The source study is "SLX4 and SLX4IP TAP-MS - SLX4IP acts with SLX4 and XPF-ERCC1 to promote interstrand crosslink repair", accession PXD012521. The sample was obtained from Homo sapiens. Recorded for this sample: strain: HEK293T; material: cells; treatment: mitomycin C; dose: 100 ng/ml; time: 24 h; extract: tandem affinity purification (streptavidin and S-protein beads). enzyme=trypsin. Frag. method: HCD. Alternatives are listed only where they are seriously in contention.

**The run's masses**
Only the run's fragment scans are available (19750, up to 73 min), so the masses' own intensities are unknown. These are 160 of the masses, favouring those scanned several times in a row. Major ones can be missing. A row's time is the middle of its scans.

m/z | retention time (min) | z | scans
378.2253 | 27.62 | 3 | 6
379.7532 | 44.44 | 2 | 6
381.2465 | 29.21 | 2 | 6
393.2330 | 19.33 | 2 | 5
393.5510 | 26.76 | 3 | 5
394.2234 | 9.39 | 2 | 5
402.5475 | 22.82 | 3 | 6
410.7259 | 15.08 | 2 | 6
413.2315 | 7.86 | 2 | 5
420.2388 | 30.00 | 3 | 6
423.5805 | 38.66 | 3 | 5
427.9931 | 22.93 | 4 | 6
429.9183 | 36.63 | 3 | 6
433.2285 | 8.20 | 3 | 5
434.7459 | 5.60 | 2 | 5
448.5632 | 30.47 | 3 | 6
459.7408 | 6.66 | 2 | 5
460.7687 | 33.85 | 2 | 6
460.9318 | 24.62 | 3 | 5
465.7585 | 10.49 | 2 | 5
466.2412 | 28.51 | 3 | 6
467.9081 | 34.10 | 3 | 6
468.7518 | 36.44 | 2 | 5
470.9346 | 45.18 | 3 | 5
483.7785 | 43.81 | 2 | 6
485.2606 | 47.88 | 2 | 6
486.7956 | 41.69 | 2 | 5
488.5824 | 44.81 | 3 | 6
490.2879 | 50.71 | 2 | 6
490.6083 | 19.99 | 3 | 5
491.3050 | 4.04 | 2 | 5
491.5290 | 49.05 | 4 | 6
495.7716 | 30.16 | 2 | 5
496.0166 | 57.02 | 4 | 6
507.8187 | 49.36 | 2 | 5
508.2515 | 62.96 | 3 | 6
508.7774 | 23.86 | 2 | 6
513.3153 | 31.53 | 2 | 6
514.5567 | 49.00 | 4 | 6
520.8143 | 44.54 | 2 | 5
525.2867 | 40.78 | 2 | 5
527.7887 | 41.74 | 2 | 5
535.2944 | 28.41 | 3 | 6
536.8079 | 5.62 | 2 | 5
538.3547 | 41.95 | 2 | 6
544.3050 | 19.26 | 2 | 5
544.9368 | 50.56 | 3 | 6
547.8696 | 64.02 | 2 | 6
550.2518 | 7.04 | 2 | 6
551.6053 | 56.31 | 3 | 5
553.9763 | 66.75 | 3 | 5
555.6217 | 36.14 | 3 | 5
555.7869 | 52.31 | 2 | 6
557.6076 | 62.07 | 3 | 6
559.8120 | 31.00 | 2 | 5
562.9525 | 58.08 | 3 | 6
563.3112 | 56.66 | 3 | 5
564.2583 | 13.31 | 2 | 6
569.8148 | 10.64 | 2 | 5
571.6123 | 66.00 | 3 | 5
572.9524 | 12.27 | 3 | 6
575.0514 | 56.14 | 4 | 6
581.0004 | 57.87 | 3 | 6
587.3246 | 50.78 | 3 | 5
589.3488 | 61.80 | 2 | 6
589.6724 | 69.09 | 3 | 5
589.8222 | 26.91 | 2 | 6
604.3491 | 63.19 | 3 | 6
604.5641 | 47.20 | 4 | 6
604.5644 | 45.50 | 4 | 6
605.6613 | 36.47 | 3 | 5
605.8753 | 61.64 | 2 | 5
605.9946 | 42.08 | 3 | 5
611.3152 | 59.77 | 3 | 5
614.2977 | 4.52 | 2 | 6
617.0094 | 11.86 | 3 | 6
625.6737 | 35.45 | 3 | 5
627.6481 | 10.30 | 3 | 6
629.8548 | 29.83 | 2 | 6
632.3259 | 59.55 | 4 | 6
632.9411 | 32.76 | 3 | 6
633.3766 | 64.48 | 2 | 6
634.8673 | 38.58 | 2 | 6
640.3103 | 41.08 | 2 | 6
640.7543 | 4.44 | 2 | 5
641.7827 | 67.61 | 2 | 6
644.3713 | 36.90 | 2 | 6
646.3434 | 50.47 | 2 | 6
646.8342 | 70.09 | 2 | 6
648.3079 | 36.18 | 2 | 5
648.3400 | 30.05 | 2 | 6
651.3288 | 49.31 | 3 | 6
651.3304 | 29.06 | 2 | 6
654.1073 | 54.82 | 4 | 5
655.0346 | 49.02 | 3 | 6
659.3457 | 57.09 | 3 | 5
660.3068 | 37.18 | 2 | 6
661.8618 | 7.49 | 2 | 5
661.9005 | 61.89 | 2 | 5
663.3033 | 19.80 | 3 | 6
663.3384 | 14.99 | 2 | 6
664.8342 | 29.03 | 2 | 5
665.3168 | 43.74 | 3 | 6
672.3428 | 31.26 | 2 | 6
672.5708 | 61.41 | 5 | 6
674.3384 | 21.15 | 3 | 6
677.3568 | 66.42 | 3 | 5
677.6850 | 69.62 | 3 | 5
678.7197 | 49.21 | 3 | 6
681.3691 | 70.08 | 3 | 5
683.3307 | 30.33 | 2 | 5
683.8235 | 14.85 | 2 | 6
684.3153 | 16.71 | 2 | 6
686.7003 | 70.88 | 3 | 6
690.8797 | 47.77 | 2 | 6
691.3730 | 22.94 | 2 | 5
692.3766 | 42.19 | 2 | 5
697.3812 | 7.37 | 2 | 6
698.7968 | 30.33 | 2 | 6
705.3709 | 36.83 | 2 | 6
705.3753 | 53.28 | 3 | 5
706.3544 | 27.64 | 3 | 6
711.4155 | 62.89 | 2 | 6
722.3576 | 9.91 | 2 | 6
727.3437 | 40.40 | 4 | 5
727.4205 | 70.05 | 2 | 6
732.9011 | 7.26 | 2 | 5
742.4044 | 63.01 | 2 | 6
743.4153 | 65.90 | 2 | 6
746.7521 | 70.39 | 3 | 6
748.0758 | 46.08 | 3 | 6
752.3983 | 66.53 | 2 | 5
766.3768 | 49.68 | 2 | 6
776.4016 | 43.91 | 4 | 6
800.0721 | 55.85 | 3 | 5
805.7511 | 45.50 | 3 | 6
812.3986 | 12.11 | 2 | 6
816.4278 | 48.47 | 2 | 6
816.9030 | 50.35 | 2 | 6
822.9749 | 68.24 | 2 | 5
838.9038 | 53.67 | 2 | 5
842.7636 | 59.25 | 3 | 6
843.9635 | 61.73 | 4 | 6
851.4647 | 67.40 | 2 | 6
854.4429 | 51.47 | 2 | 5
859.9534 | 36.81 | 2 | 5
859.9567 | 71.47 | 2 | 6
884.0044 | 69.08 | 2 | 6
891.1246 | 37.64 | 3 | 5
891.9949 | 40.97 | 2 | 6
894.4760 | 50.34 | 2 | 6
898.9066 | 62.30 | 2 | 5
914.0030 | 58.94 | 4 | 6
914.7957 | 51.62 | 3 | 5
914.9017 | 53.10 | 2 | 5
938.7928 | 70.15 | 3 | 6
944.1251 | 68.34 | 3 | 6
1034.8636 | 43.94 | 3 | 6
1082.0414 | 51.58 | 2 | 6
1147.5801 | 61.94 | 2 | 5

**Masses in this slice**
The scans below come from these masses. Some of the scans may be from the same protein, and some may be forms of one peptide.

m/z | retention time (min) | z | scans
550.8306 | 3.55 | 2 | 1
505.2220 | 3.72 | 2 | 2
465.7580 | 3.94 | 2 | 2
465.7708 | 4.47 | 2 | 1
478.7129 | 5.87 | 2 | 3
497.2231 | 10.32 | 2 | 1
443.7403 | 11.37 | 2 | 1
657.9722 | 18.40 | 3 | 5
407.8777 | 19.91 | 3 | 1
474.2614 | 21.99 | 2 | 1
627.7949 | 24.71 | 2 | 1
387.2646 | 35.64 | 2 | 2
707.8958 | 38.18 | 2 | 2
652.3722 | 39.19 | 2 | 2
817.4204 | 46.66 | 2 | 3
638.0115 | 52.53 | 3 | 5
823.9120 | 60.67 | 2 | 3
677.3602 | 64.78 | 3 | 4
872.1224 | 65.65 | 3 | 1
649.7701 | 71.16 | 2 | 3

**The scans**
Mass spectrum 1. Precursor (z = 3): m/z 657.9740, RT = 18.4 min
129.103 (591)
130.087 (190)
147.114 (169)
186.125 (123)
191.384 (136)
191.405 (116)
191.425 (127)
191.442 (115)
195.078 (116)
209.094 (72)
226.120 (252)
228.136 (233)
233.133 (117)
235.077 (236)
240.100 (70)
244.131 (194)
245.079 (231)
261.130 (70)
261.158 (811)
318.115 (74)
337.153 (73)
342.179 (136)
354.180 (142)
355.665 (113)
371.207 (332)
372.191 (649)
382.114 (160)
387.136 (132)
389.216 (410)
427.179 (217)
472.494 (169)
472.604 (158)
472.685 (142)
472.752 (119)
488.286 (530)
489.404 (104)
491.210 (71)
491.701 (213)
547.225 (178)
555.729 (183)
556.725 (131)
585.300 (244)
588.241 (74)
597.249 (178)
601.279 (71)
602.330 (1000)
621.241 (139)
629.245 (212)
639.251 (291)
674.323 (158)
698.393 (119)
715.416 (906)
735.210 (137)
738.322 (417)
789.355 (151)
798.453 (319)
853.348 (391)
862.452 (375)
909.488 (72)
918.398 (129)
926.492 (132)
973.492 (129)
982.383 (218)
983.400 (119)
First choice: M[Dioxidation]SMKEVDEQM[Oxidation]LNVQNK [low] / MSM[Dioxidation]KEVDEQM[Oxidation]LNVQNK [very low]
Positional isomers that this scan does not fully resolve.
Matched peaks for the first candidate: 129.103 y1-H2O, 130.087 y1-NH3, 147.114 y1, 228.136 int LN, 233.133 int M[Oxidation]L-CO, 244.131 y2-NH3, 245.079 int DE, 261.130 int M[Oxidation]L, 261.158 y2, 342.179 int NVQ, 371.207 y3-H2O, 372.191 y3-NH3, 382.114 b3, 389.216 y3, 427.179 b7^2, 488.286 y4, 491.701 b8^2, 555.729 b9^2, 585.300 y5-NH3, 602.330 y5, 621.241 b5-H2O, 629.245 b10^2, 639.251 b5, 698.393 y6-NH3, 715.416 y6, 738.322 b6, 798.453 y7-CH4SO, 853.348 b7, 862.452 y7, 973.492 y8-NH3, 982.383 b8

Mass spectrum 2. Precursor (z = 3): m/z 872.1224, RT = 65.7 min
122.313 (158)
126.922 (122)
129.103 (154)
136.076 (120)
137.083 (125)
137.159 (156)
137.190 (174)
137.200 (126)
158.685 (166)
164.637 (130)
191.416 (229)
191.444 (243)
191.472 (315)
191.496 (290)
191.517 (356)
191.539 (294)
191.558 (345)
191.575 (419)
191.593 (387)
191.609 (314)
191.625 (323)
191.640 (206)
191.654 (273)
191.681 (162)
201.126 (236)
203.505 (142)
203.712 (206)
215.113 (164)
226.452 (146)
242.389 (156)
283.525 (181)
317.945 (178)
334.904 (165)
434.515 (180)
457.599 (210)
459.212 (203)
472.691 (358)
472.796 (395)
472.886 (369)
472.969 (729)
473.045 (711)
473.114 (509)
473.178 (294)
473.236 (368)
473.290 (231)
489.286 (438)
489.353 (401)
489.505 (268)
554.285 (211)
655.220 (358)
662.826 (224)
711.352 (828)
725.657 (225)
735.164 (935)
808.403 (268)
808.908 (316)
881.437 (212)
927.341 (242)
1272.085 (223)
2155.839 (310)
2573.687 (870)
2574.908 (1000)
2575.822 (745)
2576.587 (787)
First choice: SLEEILNSIPPPPPPAM[Oxidation]TNEAGAPR [very low]
Matched peaks: 201.126 b2, 459.212 b4, 554.285 b5-H2O, 662.826 y13^2, 711.352 y14^2, 808.403 y16^2, 808.908 y16^2 isotope

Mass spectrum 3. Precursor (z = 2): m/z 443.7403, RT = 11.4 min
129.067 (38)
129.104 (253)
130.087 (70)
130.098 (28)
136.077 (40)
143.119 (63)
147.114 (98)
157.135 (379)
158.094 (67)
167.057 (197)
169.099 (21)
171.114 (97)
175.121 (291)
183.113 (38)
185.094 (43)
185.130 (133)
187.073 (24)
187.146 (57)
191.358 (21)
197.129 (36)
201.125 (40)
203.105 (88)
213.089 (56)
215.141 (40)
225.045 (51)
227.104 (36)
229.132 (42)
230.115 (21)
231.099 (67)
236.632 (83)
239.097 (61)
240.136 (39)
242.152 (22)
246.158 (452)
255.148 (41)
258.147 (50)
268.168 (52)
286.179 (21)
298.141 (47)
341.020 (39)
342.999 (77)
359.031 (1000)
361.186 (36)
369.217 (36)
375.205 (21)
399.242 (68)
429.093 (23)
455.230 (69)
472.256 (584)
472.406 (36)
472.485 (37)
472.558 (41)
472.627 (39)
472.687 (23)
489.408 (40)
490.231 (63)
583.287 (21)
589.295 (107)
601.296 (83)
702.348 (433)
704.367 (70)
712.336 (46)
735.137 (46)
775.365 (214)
First choice: ALTEPEAR [high]
Matched peaks: 157.135 a2, 158.094 y1-NH3, 175.121 y1, 185.130 b2, 187.146 int LT-CO, 197.129 int LT-H2O, 203.105 int TE-CO, 213.089 int TE-H2O, 215.141 int LT, 227.104 int EP, 229.132 y2-NH3, 231.099 int TE, 236.632 y4^2, 246.158 y2, 268.168 b3-H2O, 286.179 b3, 298.141 int PEA, 375.205 y3, 455.230 y4-NH3, 472.256 y4, 583.287 y5-H2O, 601.296 y5, 702.348 y6

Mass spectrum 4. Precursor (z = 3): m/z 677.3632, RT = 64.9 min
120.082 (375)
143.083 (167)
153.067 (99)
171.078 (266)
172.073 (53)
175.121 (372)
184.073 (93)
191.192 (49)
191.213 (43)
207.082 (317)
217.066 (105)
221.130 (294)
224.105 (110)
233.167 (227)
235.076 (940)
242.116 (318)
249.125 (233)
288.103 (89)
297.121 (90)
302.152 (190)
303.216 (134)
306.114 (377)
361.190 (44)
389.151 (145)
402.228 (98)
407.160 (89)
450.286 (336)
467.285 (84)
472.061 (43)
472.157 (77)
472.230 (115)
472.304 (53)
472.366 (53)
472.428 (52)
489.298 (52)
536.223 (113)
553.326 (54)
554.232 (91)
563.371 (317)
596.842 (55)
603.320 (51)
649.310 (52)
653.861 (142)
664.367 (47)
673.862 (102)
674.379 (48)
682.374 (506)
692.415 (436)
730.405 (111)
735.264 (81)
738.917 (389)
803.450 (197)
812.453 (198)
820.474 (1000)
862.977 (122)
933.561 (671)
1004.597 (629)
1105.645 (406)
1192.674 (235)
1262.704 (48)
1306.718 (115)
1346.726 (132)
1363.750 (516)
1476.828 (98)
First choice: M[Oxidation]SATFIGNSTAIQELFKR [fairly high] / M[Dioxidation]AATFIGNSTAIQELFKR [very low]
Another sequence also explains some of the peaks.
Matched peaks for the first candidate: 120.082 imm F, 171.078 b2-CH4SO, 172.073 int GN, 175.121 y1, 207.082 a2, 217.066 b2-H2O, 221.130 int TF-CO, 235.076 b2, 242.116 b3-CH4SO, 249.125 int TF, 288.103 b3-H2O, 303.216 y2, 306.114 b3, 389.151 b4-H2O, 402.228 y6-NH3^2, 407.160 b4, 450.286 y3, 467.285 y7^2, 536.223 b5-H2O, 553.326 y9^2, 554.232 b5, 563.371 y4, 596.842 y10^2, 603.320 b6-CH4SO, 649.310 b6-H2O, 653.861 y11^2, 673.862 y12-NH3^2, 682.374 y12^2, 692.415 y5, 730.405 y13-NH3^2, 738.917 y13^2, 803.450 y6-NH3, 812.453 y14^2, 820.474 y6, 862.977 y15^2, 933.561 y7, 1004.597 y8, 1105.645 y9, 1192.674 y10, 1306.718 y11, 1346.726 y12-NH3, 1363.750 y12, 1476.828 y13

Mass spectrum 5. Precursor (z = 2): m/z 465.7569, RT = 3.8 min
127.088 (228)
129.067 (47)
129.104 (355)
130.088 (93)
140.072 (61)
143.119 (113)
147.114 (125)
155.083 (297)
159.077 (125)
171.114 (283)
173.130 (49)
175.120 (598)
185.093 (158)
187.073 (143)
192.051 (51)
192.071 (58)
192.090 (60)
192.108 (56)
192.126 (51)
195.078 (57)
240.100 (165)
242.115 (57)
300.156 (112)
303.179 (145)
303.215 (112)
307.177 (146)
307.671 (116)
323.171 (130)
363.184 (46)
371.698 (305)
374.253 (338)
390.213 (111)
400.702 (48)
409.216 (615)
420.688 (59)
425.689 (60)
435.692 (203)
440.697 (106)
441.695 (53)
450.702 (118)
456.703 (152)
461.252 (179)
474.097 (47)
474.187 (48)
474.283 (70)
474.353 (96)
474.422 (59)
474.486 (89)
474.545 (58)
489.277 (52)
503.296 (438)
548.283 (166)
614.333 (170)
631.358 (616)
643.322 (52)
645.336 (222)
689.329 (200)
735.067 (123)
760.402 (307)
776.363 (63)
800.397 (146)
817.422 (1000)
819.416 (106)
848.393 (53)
First choice: LGEQEAKR [high]
Matched peaks: 143.119 a2, 159.077 int GE-CO, 171.114 b2, 175.120 y1, 187.073 int GE, 300.156 b3, 303.215 y2, 307.177 y5-H2O^2, 307.671 y5-NH3^2, 371.698 y6-H2O^2, 374.253 y3, 400.702 y7-NH3^2, 409.216 y7^2, 503.296 y4, 614.333 y5-NH3, 631.358 y5, 760.402 y6, 800.397 y7-NH3, 817.422 y7

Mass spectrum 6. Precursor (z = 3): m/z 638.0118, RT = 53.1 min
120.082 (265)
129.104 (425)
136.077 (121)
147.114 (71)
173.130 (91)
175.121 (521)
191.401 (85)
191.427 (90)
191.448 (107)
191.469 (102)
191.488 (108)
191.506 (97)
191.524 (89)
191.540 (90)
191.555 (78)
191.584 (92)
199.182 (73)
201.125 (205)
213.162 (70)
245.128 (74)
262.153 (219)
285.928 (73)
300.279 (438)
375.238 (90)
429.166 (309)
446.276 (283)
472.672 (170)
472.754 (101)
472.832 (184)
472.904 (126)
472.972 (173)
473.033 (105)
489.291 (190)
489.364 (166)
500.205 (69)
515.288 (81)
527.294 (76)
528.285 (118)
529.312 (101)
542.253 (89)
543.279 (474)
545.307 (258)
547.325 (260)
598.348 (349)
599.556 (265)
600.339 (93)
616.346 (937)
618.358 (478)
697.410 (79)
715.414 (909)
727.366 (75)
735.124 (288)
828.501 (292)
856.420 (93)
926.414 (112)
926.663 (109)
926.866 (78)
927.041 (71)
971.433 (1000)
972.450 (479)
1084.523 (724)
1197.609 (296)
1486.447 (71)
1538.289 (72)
First choice: no reliable match

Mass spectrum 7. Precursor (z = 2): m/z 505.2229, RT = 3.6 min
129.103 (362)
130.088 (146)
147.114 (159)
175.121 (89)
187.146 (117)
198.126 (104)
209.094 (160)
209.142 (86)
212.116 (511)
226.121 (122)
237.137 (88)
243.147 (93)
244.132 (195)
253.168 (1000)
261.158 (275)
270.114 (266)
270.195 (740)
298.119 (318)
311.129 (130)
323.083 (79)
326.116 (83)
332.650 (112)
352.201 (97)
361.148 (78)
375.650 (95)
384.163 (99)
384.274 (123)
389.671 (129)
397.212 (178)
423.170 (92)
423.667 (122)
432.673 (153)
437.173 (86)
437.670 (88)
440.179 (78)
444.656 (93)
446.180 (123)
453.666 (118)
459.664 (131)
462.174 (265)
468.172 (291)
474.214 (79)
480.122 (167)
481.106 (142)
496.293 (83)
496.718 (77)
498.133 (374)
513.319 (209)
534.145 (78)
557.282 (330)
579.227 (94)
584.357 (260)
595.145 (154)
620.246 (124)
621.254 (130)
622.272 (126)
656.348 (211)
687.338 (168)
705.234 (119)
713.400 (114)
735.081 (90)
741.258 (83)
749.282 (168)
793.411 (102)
First choice: KNM[Oxidation]DENDK [medium]
Matched peaks: 129.103 y1-H2O, 130.088 y1-NH3, 147.114 y1, 226.121 b2-NH3, 243.147 b2, 244.132 y2-H2O, 620.246 y5, 749.282 y6-H2O

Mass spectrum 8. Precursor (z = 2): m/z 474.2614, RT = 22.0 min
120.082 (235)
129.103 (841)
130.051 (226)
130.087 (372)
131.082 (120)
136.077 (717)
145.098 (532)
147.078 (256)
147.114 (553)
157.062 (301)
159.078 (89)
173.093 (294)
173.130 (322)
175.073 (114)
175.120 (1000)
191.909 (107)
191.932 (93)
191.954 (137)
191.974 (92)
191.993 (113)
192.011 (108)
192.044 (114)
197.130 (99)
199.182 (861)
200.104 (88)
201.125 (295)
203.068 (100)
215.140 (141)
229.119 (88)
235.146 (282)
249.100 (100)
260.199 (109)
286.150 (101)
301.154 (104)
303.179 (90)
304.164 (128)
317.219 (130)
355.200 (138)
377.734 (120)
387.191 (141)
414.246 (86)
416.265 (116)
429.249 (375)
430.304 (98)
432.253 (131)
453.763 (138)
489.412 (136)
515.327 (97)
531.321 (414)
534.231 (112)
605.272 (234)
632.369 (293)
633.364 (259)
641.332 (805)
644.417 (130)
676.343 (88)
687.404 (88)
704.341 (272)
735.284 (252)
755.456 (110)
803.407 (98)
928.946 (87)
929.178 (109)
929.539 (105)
First choice: SDLTVDAVK [fairly high]
Matched peaks: 129.103 y1-H2O, 130.087 y1-NH3, 147.114 y1, 175.073 a2, 203.068 b2, 317.219 y3, 414.246 y4-H2O, 432.253 y4, 531.321 y5, 632.369 y6

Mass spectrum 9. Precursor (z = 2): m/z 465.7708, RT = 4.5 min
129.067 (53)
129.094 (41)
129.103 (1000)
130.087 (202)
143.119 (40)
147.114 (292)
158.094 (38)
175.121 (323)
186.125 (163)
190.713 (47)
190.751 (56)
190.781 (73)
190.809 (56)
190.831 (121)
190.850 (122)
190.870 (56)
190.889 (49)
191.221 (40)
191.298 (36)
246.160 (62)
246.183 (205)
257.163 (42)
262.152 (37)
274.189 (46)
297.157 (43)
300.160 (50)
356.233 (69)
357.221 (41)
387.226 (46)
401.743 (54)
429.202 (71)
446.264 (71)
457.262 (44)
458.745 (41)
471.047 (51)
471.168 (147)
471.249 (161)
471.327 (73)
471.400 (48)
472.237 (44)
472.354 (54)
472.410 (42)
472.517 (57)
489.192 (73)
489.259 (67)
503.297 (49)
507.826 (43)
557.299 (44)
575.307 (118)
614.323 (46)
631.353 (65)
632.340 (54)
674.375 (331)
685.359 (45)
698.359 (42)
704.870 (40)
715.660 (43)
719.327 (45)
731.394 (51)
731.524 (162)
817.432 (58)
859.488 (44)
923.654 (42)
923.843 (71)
First choice: AGKVEAEVK [high]
Matched peaks: 129.067 b2, 129.103 y1-H2O, 130.087 y1-NH3, 147.114 y1, 246.183 y2, 257.163 b3, 300.160 int VEA, 356.233 b4, 357.221 y3-H2O, 401.743 y7^2, 429.202 int VEAE, 446.264 y4, 457.262 precursor-NH3^2, 557.299 y5-H2O, 575.307 y5, 674.375 y6, 685.359 b7, 859.488 y8

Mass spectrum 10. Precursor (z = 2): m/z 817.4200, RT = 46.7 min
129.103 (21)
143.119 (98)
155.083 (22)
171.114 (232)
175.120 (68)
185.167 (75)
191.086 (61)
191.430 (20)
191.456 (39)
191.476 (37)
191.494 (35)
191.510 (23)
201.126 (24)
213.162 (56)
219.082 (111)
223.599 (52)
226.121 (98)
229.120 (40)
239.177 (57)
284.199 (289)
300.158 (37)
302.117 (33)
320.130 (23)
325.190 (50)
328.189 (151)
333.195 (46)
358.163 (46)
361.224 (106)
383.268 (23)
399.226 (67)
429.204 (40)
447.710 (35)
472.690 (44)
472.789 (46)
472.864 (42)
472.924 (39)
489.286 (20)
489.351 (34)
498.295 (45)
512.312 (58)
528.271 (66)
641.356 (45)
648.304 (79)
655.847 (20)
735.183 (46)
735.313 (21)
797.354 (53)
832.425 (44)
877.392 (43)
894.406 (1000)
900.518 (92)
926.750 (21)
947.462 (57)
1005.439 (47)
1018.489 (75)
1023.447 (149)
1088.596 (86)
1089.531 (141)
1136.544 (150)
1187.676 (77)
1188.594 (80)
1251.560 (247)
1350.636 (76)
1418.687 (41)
First choice: AVLVDLEPGTM[Dioxidation]DSVR [fairly high]
Matched peaks: 143.119 a2, 155.083 int PG, 171.114 b2, 175.120 y1, 185.167 int VL-CO, 201.126 int DL-CO, 213.162 int VL, 229.120 int DL, 284.199 b3, 328.189 int LVD, 358.163 int DLE, 361.224 y3, 383.268 b4, 447.710 y8^2, 498.295 b5, 797.354 y7, 894.406 y8, 1005.439 y9-H2O, 1023.447 y9, 1136.544 y10, 1251.560 y11, 1350.636 y12

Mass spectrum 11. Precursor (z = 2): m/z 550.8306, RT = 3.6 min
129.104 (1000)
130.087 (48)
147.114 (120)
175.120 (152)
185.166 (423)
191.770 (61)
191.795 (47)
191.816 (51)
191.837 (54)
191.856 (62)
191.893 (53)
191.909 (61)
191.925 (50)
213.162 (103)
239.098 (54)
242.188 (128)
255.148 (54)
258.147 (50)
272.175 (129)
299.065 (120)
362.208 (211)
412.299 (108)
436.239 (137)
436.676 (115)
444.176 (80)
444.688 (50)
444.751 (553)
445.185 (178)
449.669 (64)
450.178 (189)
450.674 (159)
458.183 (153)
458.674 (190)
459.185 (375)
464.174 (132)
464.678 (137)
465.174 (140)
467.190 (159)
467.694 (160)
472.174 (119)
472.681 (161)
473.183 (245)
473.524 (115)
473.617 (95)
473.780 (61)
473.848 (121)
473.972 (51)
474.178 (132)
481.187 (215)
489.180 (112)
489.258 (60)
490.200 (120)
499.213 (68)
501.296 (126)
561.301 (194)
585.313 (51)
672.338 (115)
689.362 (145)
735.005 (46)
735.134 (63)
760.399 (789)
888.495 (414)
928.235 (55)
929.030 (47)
First choice: VLKAQAQSQK [high]
Matched peaks: 129.104 y1-H2O, 130.087 y1-NH3, 147.114 y1, 185.166 a2, 213.162 b2, 258.147 y2-NH3, 362.208 y3, 412.299 b4, 436.239 y8-NH3^2, 444.751 y8^2, 501.296 y9^2, 561.301 y5, 672.338 y6-NH3, 689.362 y6, 760.399 y7, 888.495 y8

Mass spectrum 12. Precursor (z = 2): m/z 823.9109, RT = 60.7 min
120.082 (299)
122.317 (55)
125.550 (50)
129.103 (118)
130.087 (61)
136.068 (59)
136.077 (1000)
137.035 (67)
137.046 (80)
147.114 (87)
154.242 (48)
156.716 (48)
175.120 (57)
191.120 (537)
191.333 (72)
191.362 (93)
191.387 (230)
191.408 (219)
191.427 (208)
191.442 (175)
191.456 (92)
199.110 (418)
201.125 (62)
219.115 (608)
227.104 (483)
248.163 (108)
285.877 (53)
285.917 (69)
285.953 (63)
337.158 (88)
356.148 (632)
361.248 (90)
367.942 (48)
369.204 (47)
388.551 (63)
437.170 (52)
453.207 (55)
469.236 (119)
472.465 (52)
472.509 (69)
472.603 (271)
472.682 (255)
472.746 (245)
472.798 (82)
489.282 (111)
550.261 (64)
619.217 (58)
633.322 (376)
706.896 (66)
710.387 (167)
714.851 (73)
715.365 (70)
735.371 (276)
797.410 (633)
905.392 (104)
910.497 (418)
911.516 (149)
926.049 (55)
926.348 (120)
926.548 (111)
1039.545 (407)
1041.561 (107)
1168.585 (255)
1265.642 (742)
First choice: AFYPEEISSM[Dioxidation]VLTK [fairly high]
Matched peaks: 120.082 imm F, 129.103 y1-H2O, 130.087 y1-NH3, 136.077 imm Y, 147.114 y1, 191.120 a2, 199.110 int PE-CO, 201.125 int IS, 219.115 b2, 227.104 int PE, 248.163 y2, 356.148 int PEE, 361.248 y3, 437.170 int SSM[Dioxidation]V, 469.236 int PEEI, 633.322 y11^2, 710.387 y6, 714.851 y12^2, 797.410 y7, 910.497 y8, 1039.545 y9, 1168.585 y10, 1265.642 y11

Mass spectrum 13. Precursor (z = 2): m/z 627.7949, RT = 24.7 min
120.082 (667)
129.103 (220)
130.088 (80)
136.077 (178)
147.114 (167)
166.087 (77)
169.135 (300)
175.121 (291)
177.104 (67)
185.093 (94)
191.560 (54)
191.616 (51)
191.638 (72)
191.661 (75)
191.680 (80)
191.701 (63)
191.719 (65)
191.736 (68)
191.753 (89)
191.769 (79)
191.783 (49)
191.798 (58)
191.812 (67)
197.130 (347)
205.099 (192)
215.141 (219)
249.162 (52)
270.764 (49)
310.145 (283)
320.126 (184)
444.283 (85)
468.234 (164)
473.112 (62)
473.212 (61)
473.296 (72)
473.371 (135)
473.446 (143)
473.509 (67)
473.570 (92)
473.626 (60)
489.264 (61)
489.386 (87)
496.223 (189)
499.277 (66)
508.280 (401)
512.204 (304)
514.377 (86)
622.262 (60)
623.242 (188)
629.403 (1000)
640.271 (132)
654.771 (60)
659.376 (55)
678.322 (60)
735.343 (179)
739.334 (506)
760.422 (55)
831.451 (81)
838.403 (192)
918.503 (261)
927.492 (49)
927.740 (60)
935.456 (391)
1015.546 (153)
First choice: FGDPVVQSDM[Dioxidation]K [fairly high]
Matched peaks: 120.082 imm F, 129.103 y1-H2O, 130.088 y1-NH3, 147.114 y1, 177.104 a2, 205.099 b2, 310.145 y2, 320.126 b3, 468.234 y8^2, 512.204 y4, 623.242 y5-NH3, 640.271 y5, 739.334 y6, 838.403 y7, 935.456 y8

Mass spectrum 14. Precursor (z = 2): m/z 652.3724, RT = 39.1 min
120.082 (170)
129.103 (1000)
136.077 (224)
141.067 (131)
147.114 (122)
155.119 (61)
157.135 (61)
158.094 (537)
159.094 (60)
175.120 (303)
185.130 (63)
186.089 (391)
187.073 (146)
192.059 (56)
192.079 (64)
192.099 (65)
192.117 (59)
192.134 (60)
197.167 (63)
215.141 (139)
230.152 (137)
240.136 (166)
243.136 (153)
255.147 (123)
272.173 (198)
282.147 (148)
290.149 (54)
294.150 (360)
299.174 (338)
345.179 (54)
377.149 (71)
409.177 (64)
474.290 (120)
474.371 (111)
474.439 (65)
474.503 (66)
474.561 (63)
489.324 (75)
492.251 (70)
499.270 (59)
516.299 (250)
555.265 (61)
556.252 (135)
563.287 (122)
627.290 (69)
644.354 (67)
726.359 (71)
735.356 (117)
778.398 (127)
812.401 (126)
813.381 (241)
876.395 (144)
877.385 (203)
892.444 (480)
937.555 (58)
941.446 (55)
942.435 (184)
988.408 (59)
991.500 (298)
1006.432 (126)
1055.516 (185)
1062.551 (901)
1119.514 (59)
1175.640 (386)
First choice: KLAVNM[Dioxidation]VPFPR [fairly high]
Matched peaks: 120.082 imm F, 158.094 y1-NH3, 175.120 y1, 255.147 y2-NH3, 272.173 y2, 499.270 y4-NH3, 516.299 y4, 778.398 y6, 892.444 y7, 1062.551 y9, 1175.640 y10

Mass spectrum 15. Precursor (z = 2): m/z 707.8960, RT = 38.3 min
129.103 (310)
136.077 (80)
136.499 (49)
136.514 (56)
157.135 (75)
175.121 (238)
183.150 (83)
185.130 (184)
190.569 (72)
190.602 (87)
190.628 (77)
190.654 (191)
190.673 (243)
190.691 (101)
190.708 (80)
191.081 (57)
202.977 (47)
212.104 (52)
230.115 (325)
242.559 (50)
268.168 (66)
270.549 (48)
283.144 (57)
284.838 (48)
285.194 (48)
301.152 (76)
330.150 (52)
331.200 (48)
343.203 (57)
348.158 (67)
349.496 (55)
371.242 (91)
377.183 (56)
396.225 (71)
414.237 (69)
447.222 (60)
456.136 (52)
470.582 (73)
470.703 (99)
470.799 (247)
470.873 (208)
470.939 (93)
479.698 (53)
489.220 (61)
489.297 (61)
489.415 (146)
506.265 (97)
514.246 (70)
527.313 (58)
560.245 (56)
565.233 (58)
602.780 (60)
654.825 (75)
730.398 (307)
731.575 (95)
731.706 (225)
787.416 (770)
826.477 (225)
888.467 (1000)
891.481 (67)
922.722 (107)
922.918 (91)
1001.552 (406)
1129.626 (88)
First choice: LATQLTGPVM[Dioxidation]PVR [fairly high]
Matched peaks: 157.135 a2, 175.121 y1, 185.130 b2, 268.168 b3-H2O, 283.144 int ATQ-H2O, 301.152 int ATQ, 343.203 int TQL, 371.242 y3, 396.225 b4-H2O, 414.237 b4, 730.398 y6, 787.416 y7, 888.467 y8, 1001.552 y9

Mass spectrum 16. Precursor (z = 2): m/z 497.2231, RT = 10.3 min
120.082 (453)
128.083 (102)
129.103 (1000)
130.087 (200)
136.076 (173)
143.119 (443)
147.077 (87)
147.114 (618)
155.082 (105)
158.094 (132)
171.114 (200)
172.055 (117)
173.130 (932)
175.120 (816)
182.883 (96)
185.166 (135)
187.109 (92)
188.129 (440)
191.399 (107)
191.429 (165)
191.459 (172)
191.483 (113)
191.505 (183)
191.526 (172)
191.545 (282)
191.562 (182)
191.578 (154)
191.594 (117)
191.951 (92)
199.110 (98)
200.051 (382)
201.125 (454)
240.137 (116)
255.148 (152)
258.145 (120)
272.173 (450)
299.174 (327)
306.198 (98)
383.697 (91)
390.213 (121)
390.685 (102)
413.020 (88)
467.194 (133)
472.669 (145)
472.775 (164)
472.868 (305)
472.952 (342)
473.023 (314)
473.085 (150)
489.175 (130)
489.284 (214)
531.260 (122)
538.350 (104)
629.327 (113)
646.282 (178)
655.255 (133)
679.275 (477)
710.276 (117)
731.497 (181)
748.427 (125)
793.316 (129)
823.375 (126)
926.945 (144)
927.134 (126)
First choice: SLNPDEM[Dioxidation]R [fairly high]
Matched peaks: 158.094 y1-NH3, 173.130 a2, 175.120 y1, 201.125 b2, 467.194 y3, 679.275 y5, 793.316 y6

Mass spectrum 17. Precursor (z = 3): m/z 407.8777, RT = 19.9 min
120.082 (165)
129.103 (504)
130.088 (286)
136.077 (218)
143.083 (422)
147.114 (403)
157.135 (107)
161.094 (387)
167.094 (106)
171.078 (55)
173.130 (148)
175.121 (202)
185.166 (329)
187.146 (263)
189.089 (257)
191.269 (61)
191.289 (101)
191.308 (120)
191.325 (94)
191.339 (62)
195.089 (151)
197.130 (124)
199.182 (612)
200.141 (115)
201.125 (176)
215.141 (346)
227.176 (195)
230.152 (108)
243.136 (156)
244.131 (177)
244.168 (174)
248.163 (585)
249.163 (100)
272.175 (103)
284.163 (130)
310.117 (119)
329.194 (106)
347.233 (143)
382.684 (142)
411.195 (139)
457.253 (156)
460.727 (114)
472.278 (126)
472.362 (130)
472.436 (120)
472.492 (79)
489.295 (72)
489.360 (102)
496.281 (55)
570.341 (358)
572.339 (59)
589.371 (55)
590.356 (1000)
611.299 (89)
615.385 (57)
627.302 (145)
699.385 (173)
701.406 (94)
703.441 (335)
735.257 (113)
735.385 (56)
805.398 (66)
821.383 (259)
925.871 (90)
First choice: STLVGH[Oxidation]DTFTK [medium]
Matched peaks: 120.082 imm F, 129.103 y1-H2O, 130.088 y1-NH3, 147.114 y1, 161.094 a2, 171.078 b2-H2O, 189.089 b2, 230.152 y2-H2O, 248.163 y2, 284.163 b3-H2O, 382.684 y6^2, 411.195 y7^2, 460.727 y8^2, 496.281 y4, 611.299 y5, 821.383 y7

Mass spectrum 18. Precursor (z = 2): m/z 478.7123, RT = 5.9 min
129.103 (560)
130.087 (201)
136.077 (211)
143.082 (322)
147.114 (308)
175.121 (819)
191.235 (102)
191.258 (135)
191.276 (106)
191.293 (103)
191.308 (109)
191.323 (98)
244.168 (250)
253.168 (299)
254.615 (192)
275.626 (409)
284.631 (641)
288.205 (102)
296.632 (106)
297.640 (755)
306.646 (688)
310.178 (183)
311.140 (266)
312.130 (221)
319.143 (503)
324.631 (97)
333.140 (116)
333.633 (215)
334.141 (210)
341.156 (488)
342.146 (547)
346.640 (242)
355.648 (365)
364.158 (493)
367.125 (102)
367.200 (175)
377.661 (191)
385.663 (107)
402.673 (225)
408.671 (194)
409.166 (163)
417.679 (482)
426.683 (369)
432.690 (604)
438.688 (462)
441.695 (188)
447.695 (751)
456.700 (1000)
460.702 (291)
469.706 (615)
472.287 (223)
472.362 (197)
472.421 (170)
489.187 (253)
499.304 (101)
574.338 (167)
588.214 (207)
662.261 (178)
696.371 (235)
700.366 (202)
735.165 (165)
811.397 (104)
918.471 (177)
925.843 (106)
First choice: none found

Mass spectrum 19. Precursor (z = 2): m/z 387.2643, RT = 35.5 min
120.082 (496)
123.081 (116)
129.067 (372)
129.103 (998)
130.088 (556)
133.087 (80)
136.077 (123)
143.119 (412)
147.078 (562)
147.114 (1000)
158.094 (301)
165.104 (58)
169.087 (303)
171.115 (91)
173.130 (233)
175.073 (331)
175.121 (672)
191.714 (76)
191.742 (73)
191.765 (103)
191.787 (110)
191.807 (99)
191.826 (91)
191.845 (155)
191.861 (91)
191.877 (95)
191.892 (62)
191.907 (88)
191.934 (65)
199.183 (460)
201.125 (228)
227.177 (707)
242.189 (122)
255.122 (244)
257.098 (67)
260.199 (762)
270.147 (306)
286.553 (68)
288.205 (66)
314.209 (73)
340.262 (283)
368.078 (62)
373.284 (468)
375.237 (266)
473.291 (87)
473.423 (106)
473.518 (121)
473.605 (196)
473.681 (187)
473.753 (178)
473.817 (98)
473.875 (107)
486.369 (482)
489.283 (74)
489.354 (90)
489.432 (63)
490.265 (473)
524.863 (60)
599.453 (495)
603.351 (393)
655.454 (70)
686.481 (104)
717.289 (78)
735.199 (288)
First choice: SSLIILK [fairly high]
Matched peaks: 129.103 y1-H2O, 130.088 y1-NH3, 147.078 a2, 147.114 y1, 175.073 b2, 242.189 y2-H2O, 260.199 y2, 270.147 b3-H2O, 314.209 int SLI, 340.262 int LII, 373.284 y3, 486.369 y4, 599.453 y5, 686.481 y6

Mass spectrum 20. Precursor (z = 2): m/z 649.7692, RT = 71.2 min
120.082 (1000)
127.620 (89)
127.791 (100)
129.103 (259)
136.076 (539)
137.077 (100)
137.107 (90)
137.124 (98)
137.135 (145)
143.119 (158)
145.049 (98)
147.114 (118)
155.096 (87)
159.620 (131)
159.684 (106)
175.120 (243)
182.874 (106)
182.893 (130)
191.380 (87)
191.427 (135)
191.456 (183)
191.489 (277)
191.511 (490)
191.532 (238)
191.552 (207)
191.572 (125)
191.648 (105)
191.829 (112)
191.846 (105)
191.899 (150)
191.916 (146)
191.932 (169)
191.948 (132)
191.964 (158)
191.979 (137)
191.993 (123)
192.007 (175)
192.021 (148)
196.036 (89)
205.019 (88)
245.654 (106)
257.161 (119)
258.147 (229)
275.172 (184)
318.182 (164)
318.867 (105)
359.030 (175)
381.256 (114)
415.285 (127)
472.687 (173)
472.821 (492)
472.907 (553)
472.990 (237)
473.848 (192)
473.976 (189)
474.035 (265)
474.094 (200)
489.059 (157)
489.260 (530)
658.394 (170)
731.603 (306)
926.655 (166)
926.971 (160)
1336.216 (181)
First choice: unidentified

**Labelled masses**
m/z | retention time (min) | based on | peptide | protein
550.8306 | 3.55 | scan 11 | VLKAQAQSQK | RPL34
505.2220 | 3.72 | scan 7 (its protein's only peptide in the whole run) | KNM[Oxidation]DENDK (uncertain) | TRMT10A, if the peptide is right (rests on one peptide)
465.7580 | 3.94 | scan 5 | LGEQEAKR | KPNA1
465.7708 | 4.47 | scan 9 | AGKVEAEVK | SMC4
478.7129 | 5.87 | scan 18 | no label | -
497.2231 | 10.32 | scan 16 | SLNPDEM[Dioxidation]R | KPNA1
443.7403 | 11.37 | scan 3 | ALTEPEAR | PLK1
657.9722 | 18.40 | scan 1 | M[Dioxidation]SMKEVDEQM[Oxidation]LNVQNK (site uncertain) | TUBB4B (or a close relative)
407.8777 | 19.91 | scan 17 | STLVGH[Oxidation]DTFTK (uncertain) | Streptavidin (P22629) of Streptomyces avidinii, a contaminant, if the peptide is right
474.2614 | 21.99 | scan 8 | SDLTVDAVK | RRP12
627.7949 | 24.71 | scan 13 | FGDPVVQSDM[Dioxidation]K | HSPA1A
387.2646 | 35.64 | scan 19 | SSLIILK | PSMA5 (or a close relative)
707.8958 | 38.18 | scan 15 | LATQLTGPVM[Dioxidation]PVR | RPL13
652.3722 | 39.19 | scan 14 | KLAVNM[Dioxidation]VPFPR | TUBB4B (or a close relative)
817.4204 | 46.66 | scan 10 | AVLVDLEPGTM[Dioxidation]DSVR | TUBB4B (or a close relative)
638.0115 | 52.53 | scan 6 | no label | -
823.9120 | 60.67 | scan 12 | AFYPEEISSM[Dioxidation]VLTK | HSPA1A (or a close relative)
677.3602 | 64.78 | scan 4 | M[Oxidation]SATFIGNSTAIQELFKR | TUBB4B (or a close relative)
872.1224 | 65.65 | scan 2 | SLEEILNSIPPPPPPAM[Oxidation]TNEAGAPR (only a guess) | SMC4, if the peptide is right
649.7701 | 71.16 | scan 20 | no label | -

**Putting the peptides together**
- Scans 1, 4, 10 and 14: 4 peptides of Tubulin beta-4B chain (TUBB4B, P68371). These scans cover residues 63-77, 252-262, 321-336 and 363-380 of its 445 residues. Each could also come from a close relative.
- Scans 5 and 16: 2 peptides of Importin subunit alpha-5 (KPNA1, P52294). These scans cover residues 18-25 and 453-460 of its 538 residues.
- Scans 12 and 13: 2 peptides of Heat shock 70 kDa protein 1A (HSPA1A, P0DMV8). These scans cover residues 78-88 and 113-126 of its 641 residues. 1 of the peptides could also come from a close relative.